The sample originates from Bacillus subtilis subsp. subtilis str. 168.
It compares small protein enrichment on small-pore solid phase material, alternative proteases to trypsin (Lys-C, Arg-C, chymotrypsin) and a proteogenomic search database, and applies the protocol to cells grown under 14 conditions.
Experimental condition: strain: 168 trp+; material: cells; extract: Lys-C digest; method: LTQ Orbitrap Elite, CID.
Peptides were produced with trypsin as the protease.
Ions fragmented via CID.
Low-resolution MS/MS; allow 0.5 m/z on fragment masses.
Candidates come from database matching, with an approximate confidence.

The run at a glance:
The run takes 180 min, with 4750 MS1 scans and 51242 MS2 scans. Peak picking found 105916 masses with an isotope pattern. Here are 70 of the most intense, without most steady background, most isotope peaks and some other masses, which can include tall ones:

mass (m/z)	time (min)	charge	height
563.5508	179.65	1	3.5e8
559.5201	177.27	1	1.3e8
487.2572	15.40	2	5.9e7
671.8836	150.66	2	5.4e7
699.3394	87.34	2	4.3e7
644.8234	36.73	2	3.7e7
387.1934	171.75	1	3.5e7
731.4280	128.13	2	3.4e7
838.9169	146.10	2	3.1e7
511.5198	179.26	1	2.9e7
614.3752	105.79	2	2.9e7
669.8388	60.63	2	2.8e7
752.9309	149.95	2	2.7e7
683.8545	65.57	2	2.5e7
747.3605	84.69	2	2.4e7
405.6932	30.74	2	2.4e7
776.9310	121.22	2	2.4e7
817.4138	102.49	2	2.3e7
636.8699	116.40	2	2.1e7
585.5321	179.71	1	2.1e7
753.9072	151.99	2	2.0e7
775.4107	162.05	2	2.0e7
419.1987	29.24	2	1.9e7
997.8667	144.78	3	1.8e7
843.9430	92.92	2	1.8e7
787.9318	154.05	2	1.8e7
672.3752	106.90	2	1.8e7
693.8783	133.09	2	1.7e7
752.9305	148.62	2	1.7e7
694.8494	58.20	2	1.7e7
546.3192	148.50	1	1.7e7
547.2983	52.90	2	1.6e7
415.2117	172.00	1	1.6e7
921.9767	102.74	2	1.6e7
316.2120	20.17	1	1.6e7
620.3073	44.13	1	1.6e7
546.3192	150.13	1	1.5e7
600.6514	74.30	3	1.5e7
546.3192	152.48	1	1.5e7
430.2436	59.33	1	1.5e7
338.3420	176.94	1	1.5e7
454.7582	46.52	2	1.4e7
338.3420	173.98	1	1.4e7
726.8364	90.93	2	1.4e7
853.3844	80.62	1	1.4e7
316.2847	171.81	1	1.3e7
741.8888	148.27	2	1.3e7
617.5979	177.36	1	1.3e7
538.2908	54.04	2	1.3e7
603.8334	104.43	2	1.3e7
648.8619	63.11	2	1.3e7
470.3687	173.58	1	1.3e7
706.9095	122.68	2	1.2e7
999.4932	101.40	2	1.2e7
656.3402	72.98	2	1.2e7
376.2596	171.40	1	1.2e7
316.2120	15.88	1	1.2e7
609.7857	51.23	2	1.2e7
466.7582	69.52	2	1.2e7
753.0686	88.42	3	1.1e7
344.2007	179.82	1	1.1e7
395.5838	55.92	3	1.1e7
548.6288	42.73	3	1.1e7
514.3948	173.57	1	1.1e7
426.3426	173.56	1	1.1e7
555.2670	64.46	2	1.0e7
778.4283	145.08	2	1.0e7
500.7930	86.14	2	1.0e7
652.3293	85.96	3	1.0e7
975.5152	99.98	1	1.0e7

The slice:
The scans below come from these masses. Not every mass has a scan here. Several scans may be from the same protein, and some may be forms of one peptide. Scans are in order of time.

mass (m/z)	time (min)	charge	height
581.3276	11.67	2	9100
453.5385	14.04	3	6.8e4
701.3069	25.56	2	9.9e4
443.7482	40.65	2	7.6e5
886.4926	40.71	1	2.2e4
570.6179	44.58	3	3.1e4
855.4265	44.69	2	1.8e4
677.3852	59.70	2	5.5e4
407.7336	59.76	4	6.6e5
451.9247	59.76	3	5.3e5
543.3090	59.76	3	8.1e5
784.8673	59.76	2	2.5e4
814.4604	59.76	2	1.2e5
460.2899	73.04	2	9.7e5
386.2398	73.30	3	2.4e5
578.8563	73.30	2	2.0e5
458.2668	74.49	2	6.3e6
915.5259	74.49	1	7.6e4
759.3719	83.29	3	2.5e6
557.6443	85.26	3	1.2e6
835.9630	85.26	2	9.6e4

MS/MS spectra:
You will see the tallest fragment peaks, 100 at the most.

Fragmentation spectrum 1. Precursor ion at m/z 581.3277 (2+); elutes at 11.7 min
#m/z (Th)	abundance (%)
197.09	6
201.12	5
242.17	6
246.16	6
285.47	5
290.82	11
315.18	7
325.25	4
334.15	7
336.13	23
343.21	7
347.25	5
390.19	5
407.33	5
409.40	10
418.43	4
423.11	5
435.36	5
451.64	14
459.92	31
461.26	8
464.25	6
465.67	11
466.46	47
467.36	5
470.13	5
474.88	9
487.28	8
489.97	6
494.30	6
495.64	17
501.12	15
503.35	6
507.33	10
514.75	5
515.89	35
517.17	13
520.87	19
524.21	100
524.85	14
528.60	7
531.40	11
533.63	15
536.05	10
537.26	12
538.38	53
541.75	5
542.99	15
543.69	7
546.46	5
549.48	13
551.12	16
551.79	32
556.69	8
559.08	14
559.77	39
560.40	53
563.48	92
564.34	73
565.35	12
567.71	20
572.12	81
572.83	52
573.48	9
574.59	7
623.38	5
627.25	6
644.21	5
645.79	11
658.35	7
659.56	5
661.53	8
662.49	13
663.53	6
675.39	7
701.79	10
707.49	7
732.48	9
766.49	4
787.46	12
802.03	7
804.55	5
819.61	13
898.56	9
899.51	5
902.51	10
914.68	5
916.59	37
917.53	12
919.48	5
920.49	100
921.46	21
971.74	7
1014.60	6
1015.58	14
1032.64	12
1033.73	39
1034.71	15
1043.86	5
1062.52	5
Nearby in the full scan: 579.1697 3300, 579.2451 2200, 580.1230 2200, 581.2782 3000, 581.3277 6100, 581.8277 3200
Candidates:
1. KITSATGQEVK, probability 99%
From: Swarming motility protein SwrC (swrC, O31501)
What each peak is:
246.16,y2+
503.35,y4+
560.40,y5+
661.53,y6+
732.48,y7+
819.61,y8+
920.49,y9+
1033.73,y10+
242.17,b2+
343.21,b3+
787.46,b8+
916.59,b9+
1015.58,b10+
902.51,y9-H2O+
325.25,b3-H2O+
898.56,b9-H2O+
315.18,a3+
572.12,precursor-H2O++
917.53,b9+ isotope
921.46,y9+ isotope
1034.71,y10+ isotope

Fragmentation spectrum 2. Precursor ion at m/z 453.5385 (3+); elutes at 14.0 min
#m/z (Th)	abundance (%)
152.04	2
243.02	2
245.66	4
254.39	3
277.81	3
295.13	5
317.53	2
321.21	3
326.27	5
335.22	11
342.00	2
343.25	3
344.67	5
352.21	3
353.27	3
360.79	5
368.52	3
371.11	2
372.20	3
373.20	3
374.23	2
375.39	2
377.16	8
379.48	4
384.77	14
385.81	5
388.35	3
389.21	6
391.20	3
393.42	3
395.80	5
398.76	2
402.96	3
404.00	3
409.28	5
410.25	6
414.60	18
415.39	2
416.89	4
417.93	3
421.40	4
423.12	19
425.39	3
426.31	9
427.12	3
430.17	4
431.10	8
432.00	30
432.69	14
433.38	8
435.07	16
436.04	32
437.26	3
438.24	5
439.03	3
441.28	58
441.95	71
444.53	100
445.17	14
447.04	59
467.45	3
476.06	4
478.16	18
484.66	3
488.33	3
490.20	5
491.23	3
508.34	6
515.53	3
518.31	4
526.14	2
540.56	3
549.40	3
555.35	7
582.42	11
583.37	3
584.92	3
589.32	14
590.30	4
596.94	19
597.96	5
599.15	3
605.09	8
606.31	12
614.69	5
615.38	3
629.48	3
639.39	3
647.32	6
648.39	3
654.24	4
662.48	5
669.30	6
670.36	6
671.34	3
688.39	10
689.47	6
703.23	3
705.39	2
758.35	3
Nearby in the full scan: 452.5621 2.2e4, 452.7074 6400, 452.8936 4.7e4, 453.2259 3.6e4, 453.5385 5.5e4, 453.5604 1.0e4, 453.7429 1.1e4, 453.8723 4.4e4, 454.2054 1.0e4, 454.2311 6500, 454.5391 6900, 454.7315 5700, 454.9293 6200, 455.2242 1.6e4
Candidates:
1. QHIEMNQSEDK, probability 99%
From: Uncharacterized protein YvfG (yvfG, P71066)
What each peak is:
391.20,y3+
478.16,y4+
606.31,y5+
426.31,y7++
508.34,b4+
639.39,b5+
441.28,b7++
589.32,y5-NH3+
432.69,b7-NH3++ or b7-H2O++
590.30,y5-NH3+ isotope

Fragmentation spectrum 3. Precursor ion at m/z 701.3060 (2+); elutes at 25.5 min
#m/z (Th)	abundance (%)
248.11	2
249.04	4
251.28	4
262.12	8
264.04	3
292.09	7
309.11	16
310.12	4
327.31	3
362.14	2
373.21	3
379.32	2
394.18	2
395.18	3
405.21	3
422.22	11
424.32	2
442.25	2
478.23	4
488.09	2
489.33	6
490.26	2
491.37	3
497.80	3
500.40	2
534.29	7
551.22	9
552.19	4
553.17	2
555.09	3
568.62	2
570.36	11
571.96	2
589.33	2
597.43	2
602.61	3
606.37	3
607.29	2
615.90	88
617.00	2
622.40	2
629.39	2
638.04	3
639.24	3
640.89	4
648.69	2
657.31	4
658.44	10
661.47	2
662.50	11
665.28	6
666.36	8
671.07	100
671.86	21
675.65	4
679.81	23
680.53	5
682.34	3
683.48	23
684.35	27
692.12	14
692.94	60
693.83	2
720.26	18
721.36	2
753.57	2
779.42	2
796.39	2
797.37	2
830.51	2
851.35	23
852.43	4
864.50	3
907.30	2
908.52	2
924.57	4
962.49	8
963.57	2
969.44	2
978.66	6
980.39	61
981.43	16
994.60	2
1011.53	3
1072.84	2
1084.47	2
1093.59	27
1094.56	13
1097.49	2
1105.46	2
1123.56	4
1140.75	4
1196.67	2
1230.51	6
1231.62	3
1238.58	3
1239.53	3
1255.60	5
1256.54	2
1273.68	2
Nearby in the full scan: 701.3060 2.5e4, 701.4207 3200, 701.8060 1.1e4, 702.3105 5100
Against scan 2, the neutral mass is about 43.00 Da heavier. Shared peaks include that scan's y4+. Moved by the same mass: scan 2's b4+ to 551.22, b5+ to 682.34.
Candidates:
1. (carb)-QHIEMNQSEDK, probability 80%
From: Uncharacterized protein YvfG (yvfG, P71066), if the peptide is right
What each peak is:
262.12,y2+
478.23,y4+
720.26,y6+
851.35,y7+
980.39,y8+
1093.59,y9+
1230.51,y10+
615.90,y10++
309.11,b2+
422.22,b3+
551.22,b4+
682.34,b5+
796.39,b6+
1011.53,b8+
1255.60,b10+
373.21,y3-H2O+
589.33,y5-NH3+
292.09,b2-NH3+
405.21,b3-NH3+
534.29,b4-NH3+
665.28,b5-NH3+
907.30,b7-NH3+
394.18,a3+
692.12,precursor-H2O++
552.19,b4+ isotope
721.36,y6+ isotope
852.43,y7+ isotope
981.43,y8+ isotope
1094.56,y9+ isotope
1231.62,y10+ isotope
1256.54,b10+ isotope

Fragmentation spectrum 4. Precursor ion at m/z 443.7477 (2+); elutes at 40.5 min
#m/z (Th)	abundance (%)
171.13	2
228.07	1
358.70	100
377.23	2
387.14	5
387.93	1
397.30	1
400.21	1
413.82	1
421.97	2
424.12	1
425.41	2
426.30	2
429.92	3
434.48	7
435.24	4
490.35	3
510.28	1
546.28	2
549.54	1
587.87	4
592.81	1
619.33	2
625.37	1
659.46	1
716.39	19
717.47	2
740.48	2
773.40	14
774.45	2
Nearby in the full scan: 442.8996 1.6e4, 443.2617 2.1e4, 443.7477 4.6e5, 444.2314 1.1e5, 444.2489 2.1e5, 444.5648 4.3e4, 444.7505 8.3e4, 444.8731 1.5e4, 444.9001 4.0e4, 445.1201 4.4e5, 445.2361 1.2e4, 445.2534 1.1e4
Candidates:
1. LGPELTEK, probability 99%
From: Uncharacterized protein YjcQ (yjcQ, O31639)
What each peak is:
377.23,y3+
490.35,y4+
716.39,y6+
358.70,y6++
773.40,y7+
387.14,y7++
171.13,b2+
717.47,y6+ isotope
774.45,y7+ isotope

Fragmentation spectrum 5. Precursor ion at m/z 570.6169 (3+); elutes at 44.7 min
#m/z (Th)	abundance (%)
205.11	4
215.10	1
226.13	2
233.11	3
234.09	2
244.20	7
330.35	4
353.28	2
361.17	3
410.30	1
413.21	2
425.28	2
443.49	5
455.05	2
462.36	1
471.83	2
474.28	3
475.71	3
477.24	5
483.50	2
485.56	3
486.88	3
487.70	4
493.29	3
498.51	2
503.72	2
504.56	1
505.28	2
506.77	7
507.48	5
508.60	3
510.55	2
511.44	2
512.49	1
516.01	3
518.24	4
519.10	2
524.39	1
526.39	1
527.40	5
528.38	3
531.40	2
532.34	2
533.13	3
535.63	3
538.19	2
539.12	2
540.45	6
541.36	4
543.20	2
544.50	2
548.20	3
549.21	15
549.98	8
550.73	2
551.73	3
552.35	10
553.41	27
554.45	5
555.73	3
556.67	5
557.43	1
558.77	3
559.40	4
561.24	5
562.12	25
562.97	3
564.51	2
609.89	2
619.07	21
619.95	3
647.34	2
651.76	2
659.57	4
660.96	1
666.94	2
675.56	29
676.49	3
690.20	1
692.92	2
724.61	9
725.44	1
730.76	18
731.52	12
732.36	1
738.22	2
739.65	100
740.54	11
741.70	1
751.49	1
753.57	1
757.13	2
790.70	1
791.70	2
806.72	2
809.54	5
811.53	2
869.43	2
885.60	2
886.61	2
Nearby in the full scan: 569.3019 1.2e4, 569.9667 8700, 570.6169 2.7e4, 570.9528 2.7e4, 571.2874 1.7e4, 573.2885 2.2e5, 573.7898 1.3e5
Candidates:
1. TMQLTYSPEPGETKK, probability 50%
2. TMQITYSPEPGETKK, probability 50%
From: Swarming motility protein SwrC (swrC, O31501)
What each peak is for the leading candidate:
562.12,y5+
619.07,y11++
675.56,y12++
739.65,y13++
233.11,b2+
361.17,b3+
474.28,b4+
205.11,a2+
730.76,y13-H2O++ or y13-NH3++
562.97,y5+ isotope

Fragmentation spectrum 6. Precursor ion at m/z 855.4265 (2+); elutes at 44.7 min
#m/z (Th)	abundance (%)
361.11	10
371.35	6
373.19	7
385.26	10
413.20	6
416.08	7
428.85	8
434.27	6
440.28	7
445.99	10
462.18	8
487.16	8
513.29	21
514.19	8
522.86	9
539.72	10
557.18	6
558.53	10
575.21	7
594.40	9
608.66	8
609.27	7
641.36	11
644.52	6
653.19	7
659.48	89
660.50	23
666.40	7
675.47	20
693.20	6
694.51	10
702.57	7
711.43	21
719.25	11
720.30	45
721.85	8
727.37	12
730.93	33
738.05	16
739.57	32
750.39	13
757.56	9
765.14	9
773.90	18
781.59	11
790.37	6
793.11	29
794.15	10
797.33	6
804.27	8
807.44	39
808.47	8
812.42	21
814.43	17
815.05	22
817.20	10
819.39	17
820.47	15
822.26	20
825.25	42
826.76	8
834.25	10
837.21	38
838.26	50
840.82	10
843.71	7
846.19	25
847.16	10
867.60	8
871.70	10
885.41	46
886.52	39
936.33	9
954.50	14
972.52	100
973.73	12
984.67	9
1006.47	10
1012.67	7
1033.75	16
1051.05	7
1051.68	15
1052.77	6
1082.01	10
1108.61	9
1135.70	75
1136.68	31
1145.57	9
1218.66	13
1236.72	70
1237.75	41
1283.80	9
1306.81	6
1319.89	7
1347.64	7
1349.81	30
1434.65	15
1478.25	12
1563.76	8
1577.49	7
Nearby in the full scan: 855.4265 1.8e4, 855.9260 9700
Candidates:
1. TMQLTYSPEPGETKK, probability 50%
2. TMQITYSPEPGETKK, probability 50%
From: Swarming motility protein SwrC (swrC, O31501)
What each peak is for the leading candidate:
659.48,y6+
885.41,y8+
972.52,y9+
1135.70,y10+
1236.72,y11+
1349.81,y12+
675.47,y12++
739.57,y13++
361.11,b3+
1051.68,b9+
1563.76,b14+
867.60,y8-H2O+
1218.66,y11-H2O+
666.40,y12-H2O++
807.44,b7-H2O+
660.50,y6+ isotope
1052.77,b9+ isotope
1136.68,y10+ isotope
1237.75,y11+ isotope

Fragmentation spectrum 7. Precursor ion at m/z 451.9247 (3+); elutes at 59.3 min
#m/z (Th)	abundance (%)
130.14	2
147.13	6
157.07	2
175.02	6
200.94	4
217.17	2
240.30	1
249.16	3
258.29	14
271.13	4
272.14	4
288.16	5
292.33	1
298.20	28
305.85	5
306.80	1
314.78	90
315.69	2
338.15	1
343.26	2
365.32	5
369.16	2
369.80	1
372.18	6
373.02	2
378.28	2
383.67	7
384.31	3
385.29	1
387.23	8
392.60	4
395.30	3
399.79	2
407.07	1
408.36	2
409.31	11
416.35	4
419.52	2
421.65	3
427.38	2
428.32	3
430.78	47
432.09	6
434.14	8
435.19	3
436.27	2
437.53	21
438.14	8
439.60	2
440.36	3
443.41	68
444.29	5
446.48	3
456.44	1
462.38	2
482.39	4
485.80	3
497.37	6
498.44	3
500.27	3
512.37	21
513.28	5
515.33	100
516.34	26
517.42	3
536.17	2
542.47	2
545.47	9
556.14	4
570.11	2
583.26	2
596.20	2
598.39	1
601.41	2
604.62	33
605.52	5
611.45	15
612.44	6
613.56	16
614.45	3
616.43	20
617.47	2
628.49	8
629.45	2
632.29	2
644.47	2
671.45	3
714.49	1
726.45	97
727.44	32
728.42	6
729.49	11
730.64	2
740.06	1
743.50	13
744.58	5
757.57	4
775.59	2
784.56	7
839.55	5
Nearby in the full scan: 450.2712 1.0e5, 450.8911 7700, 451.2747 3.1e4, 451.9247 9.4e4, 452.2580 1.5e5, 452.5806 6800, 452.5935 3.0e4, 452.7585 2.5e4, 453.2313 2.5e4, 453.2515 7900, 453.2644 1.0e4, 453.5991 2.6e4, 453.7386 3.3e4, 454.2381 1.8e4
Candidates:
1. (carb)-ARIAGVDIPRDK, probability 85%
From: Small ribosomal subunit protein uS13 (rpsM, P20282)
What each peak is:
147.13,y1+
515.33,y4+
258.29,y4++
628.49,y5+
314.78,y5++
743.50,y6+
485.80,y9++
542.47,y10++
271.13,b2+
384.31,b3+
512.37,b5+
726.45,b7+
839.55,b8+
604.62,b11++
497.37,y4-H2O+
513.28,b5+ isotope
516.34,y4+ isotope
629.45,y5+ isotope
727.44,b7+ isotope
744.58,y6+ isotope

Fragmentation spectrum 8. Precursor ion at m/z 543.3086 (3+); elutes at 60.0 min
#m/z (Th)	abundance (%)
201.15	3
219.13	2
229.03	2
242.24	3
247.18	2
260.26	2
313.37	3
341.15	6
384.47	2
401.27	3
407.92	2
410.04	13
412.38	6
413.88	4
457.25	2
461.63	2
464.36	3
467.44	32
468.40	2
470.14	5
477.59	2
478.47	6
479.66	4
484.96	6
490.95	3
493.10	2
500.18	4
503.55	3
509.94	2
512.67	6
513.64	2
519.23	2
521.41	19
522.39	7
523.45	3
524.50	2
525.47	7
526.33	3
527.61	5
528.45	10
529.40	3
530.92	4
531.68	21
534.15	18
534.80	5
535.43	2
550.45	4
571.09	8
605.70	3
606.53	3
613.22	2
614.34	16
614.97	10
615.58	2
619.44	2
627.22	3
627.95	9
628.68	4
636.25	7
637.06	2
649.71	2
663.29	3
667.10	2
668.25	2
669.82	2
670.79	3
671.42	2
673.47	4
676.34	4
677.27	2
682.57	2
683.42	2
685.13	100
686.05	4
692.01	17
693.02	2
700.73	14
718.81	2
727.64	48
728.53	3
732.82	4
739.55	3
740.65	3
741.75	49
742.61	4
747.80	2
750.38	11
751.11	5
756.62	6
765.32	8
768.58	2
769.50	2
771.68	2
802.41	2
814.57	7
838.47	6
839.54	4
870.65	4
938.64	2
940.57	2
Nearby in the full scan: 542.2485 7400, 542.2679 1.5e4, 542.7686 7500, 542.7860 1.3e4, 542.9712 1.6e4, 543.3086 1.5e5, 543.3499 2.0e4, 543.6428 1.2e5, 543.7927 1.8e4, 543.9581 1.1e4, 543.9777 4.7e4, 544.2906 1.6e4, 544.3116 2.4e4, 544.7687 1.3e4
Candidates:
1. VEGDLRREVSLNIK, probability 99%
From: Small ribosomal subunit protein uS13 (rpsM, P20282)
What each peak is:
260.26,y2+
673.47,y6+
802.41,y7+
614.34,y10++
410.04,y10+++
700.73,y12++
467.44,y12+++
765.32,y13++
229.03,b2+
401.27,b4+
627.95,b11++
685.13,b12++
741.75,b13++

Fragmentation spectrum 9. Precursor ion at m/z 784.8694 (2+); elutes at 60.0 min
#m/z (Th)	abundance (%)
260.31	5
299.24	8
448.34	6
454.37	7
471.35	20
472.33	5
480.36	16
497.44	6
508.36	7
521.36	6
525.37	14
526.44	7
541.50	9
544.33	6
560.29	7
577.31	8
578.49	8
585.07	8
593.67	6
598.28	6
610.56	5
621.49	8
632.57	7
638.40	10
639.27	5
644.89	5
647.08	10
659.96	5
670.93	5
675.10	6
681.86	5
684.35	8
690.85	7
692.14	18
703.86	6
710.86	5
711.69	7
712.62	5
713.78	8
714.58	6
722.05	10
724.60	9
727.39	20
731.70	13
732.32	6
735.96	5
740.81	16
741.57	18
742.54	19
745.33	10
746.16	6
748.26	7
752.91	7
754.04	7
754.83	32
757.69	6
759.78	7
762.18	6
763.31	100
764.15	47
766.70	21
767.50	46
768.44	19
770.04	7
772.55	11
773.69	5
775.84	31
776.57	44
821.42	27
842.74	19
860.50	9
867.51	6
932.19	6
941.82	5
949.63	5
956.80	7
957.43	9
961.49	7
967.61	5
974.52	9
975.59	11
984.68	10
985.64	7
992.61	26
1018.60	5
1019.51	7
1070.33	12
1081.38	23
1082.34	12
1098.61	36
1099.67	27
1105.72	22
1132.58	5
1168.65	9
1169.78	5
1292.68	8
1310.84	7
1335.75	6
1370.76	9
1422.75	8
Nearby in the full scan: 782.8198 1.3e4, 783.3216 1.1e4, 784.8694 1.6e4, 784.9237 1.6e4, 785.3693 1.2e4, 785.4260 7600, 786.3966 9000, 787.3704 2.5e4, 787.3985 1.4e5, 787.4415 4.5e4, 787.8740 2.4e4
Candidates:
1. GENYLK(carb)ENGTWSK, probability 90%
From: Uncharacterized protein YjcQ (yjcQ, O31639)
What each peak is:
521.36,y4+
578.49,y5+
821.42,y7+
992.61,y8+
1105.72,y9+
577.31,b5+
1335.75,b11+
1422.75,b12+
975.59,y8-NH3+
860.50,b7-NH3+
1132.58,b10-NH3+
692.14,y11++ or y6+
974.52,b8-NH3+ or y8-H2O+
775.84,precursor-H2O++

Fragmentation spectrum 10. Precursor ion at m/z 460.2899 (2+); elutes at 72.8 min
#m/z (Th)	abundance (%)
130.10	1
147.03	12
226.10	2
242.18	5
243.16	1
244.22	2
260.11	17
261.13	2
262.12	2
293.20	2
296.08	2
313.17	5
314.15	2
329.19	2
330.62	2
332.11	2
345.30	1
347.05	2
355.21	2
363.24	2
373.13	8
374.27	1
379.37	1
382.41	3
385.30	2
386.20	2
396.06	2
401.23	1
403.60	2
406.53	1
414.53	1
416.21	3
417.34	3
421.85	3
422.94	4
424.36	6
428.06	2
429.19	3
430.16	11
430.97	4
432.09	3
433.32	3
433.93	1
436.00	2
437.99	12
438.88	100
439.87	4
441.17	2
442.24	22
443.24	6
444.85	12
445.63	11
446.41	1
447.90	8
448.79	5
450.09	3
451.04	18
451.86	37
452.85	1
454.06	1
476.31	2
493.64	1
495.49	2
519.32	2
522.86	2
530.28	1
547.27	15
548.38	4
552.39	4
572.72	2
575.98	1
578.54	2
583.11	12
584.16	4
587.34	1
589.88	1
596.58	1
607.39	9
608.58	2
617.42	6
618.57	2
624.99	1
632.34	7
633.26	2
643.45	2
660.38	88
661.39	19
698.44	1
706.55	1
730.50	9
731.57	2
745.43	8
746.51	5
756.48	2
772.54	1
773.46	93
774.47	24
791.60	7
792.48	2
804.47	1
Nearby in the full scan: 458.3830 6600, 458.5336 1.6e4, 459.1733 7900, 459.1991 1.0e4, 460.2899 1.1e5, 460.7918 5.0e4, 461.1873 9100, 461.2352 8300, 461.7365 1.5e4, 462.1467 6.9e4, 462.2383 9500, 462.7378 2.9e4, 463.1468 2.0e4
Candidates:
1. (carb)-LRYAILK, probability 85%
From: Uncharacterized protein YjcQ (yjcQ, O31639)
What each peak is:
147.03,y1+
260.11,y2+
373.13,y3+
607.39,y5+
313.17,b2+
547.27,b4+
660.38,b5+
773.46,b6+
242.18,y2-H2O+
756.48,b6-NH3+
632.34,a5+
451.04,precursor-H2O++
374.27,y3+ isotope
548.38,b4+ isotope
608.58,y5+ isotope
661.39,b5+ isotope
774.47,b6+ isotope

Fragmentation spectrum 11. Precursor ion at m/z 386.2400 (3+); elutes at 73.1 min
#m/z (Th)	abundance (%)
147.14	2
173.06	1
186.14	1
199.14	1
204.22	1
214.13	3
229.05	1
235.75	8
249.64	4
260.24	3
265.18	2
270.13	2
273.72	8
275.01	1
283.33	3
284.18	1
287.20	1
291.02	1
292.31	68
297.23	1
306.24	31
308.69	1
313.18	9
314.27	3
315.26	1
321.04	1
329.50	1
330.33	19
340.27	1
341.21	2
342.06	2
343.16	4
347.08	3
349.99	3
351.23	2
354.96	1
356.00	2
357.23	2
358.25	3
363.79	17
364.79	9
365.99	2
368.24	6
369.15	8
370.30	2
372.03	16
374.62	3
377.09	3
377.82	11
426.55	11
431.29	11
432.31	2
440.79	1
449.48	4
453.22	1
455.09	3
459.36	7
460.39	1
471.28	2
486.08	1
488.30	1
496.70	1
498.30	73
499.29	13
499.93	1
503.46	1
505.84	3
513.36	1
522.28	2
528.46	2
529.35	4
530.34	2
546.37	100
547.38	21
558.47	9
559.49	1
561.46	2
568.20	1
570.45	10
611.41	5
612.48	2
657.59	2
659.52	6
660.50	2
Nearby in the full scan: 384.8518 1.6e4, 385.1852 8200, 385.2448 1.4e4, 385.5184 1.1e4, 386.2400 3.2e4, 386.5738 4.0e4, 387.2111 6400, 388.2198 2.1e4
Candidates:
1. IRDIIDK(carb)LK, probability 90%
From: Small ribosomal subunit protein uS13 (rpsM, P20282)
What each peak is:
147.14,y1+
260.24,y2+
431.29,y3+
546.37,y4+
273.72,y4++
659.52,y5+
330.33,y5++
498.30,b4+
249.64,b4++
611.41,b5+
306.24,b5++
363.79,b6++
449.48,b7++
505.84,b8++
529.35,y4-NH3+
377.82,y6-H2O++
368.24,b3-NH3+
432.31,y3+ isotope
499.29,b4+ isotope
547.38,y4+ isotope
612.48,b5+ isotope
660.50,y5+ isotope

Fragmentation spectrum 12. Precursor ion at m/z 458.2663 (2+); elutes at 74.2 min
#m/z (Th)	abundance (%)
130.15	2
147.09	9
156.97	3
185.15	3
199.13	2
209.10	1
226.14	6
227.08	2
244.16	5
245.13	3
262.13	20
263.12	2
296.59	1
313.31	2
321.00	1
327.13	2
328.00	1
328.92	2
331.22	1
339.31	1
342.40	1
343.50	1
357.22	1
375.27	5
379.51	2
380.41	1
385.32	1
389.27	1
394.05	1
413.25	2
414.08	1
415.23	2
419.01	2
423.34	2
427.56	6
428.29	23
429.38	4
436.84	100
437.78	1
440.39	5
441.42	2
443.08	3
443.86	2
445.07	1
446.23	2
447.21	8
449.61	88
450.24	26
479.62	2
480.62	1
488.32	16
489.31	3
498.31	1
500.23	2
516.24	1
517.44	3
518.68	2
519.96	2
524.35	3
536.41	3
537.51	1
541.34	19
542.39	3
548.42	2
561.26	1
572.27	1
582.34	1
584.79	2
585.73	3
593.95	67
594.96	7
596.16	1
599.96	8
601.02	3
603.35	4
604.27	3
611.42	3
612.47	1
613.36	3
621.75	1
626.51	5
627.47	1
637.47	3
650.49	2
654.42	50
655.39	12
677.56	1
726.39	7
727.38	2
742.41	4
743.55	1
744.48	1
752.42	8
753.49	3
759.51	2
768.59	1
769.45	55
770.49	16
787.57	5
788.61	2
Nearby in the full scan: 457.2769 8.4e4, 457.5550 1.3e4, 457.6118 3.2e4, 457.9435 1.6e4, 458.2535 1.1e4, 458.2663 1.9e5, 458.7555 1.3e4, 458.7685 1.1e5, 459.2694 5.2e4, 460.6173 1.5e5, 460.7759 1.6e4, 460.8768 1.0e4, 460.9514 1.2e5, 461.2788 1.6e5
Candidates:
1. (carb)-IRDIIDK, probability 85%
From: Small ribosomal subunit protein uS13 (rpsM, P20282) (or a close relative)
What each peak is:
147.09,y1+
262.13,y2+
375.27,y3+
488.32,y4+
603.35,y5+
313.31,b2+
428.29,b3+
541.34,b4+
654.42,b5+
769.45,b6+
244.16,y2-H2O+
742.41,y6-NH3+
524.35,b4-NH3+
637.47,b5-NH3+
752.42,b6-NH3+
449.61,precursor-H2O++
450.24,precursor-NH3++
429.38,b3+ isotope
489.31,y4+ isotope
542.39,b4+ isotope
655.39,b5+ isotope
743.55,y6-NH3+ isotope
753.49,b6-NH3+ isotope
770.49,b6+ isotope

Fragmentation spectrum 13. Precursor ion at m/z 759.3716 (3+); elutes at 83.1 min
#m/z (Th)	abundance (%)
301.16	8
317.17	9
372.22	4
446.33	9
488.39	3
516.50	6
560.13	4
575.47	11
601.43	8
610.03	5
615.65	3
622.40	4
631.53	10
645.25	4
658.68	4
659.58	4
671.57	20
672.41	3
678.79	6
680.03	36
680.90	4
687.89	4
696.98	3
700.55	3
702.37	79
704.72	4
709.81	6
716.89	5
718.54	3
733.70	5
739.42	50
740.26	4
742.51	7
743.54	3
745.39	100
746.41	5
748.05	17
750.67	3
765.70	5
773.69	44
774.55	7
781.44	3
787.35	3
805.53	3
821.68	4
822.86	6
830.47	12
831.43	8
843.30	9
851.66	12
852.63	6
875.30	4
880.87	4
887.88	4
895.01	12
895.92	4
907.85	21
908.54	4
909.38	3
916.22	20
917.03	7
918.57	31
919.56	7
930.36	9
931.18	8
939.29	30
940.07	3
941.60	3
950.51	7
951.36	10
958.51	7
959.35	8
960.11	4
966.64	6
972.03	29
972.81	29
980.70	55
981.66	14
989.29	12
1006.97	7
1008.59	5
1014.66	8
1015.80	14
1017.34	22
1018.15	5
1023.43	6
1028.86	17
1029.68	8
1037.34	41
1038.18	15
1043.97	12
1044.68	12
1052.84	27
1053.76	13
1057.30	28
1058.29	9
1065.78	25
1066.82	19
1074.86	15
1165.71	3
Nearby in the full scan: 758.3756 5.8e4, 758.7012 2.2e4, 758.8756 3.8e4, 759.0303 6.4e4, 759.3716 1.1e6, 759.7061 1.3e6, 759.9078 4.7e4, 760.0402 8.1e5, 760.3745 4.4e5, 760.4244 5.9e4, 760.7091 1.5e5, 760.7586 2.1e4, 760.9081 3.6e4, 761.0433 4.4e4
Candidates:
1. (carb)-EAGVSEDTRVRDLTEEELGK, probability 75%
From: Small ribosomal subunit protein uS13 (rpsM, P20282), if the peptide is right
What each peak is:
317.17,y3+
446.33,y4+
575.47,y5+
805.53,y7+
918.57,y8+
773.69,y13++
939.29,y16++
1017.34,y18++
1052.84,y19++
702.37,y19+++
301.16,b3+
622.40,b11++
680.03,b12++
851.66,b15++
916.22,b16++
980.70,b17++
1037.34,b18++
1065.78,b19++
919.56,y8+ isotope

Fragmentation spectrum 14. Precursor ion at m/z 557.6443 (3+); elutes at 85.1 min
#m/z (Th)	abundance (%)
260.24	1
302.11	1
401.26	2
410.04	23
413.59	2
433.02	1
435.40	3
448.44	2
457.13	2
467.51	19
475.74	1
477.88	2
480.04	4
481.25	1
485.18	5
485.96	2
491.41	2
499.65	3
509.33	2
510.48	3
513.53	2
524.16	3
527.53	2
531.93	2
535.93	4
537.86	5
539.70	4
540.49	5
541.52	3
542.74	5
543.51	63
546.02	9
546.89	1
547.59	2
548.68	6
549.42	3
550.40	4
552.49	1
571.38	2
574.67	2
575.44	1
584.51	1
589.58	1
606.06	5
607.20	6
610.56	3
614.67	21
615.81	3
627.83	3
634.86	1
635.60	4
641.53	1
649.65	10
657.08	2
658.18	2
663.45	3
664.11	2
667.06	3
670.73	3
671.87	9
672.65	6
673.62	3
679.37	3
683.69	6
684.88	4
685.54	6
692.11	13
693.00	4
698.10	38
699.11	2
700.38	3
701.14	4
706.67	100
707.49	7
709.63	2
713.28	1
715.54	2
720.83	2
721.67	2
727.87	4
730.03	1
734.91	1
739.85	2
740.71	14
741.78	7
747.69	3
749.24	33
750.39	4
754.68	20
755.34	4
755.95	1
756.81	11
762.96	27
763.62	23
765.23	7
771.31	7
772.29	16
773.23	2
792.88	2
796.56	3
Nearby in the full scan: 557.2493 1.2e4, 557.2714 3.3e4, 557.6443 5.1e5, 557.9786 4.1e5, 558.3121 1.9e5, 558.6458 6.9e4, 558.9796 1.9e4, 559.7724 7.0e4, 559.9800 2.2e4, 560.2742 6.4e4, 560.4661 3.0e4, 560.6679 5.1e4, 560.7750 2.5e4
Compared with scan 8, the neutral mass is about 43.01 Da heavier. Recurring here: that scan's y10++, y10+++ and y12+++. Moved by the same mass, divided by the ion's charge: that scan's b11++ to 649.65, b12++ to 706.67, b13++ to 762.96.
Candidates:
1. (carb)-VEGDLRREVSLNIK, probability 90%
From: Small ribosomal subunit protein uS13 (rpsM, P20282)
What each peak is:
614.67,y10++
410.04,y10+++
671.87,y11++
467.51,y12+++
649.65,b11++
706.67,b12++
762.96,b13++

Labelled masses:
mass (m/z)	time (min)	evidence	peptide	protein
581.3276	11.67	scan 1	KITSATGQEVK	swrC
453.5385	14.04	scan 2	QHIEMNQSEDK	yvfG
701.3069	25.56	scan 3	(carb)-QHIEMNQSEDK (uncertain)	yvfG, if the peptide is right
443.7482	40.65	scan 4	LGPELTEK	yjcQ
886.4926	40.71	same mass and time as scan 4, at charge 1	LGPELTEK	yjcQ
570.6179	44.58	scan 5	TMQLTYSPEPGETKK (I or L uncertain)	swrC
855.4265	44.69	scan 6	TMQLTYSPEPGETKK (I or L uncertain)	swrC
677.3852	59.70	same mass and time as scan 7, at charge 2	(carb)-ARIAGVDIPRDK	rpsM
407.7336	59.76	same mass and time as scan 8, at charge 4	VEGDLRREVSLNIK	rpsM
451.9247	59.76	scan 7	(carb)-ARIAGVDIPRDK	rpsM
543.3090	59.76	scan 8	VEGDLRREVSLNIK	rpsM
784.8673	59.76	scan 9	GENYLK(carb)ENGTWSK	yjcQ
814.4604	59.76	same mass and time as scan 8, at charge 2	VEGDLRREVSLNIK	rpsM
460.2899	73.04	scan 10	(carb)-LRYAILK	yjcQ
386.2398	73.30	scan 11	IRDIIDK(carb)LK	rpsM
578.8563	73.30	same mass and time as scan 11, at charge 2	IRDIIDK(carb)LK	rpsM
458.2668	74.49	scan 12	(carb)-IRDIIDK	rpsM (or a close relative)
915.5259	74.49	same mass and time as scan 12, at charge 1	(carb)-IRDIIDK	rpsM (or a close relative)
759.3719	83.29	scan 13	(carb)-EAGVSEDTRVRDLTEEELGK (uncertain)	rpsM, if the peptide is right
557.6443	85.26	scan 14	(carb)-VEGDLRREVSLNIK	rpsM
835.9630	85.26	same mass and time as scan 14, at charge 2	(carb)-VEGDLRREVSLNIK	rpsM

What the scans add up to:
- Scans 1, 5 and 6: 2 peptides of Swarming motility protein SwrC (swrC, O31501). These scans cover residues 592-606 and 799-809 of its 1052 residues.
- Scans 4, 9 and 10: 3 peptides of Uncharacterized protein YjcQ (yjcQ, O31639). These scans cover residues 6-12 and 61-81 of its 94 residues.
- Scans 7, 8, 11, 12 and 14: 4 peptides of Small ribosomal subunit protein uS13 (rpsM, P20282). These scans cover residues 2-13 and 56-78 of its 121 residues. 1 of the peptides could also come from a close relative. Scan 13 may belong here too.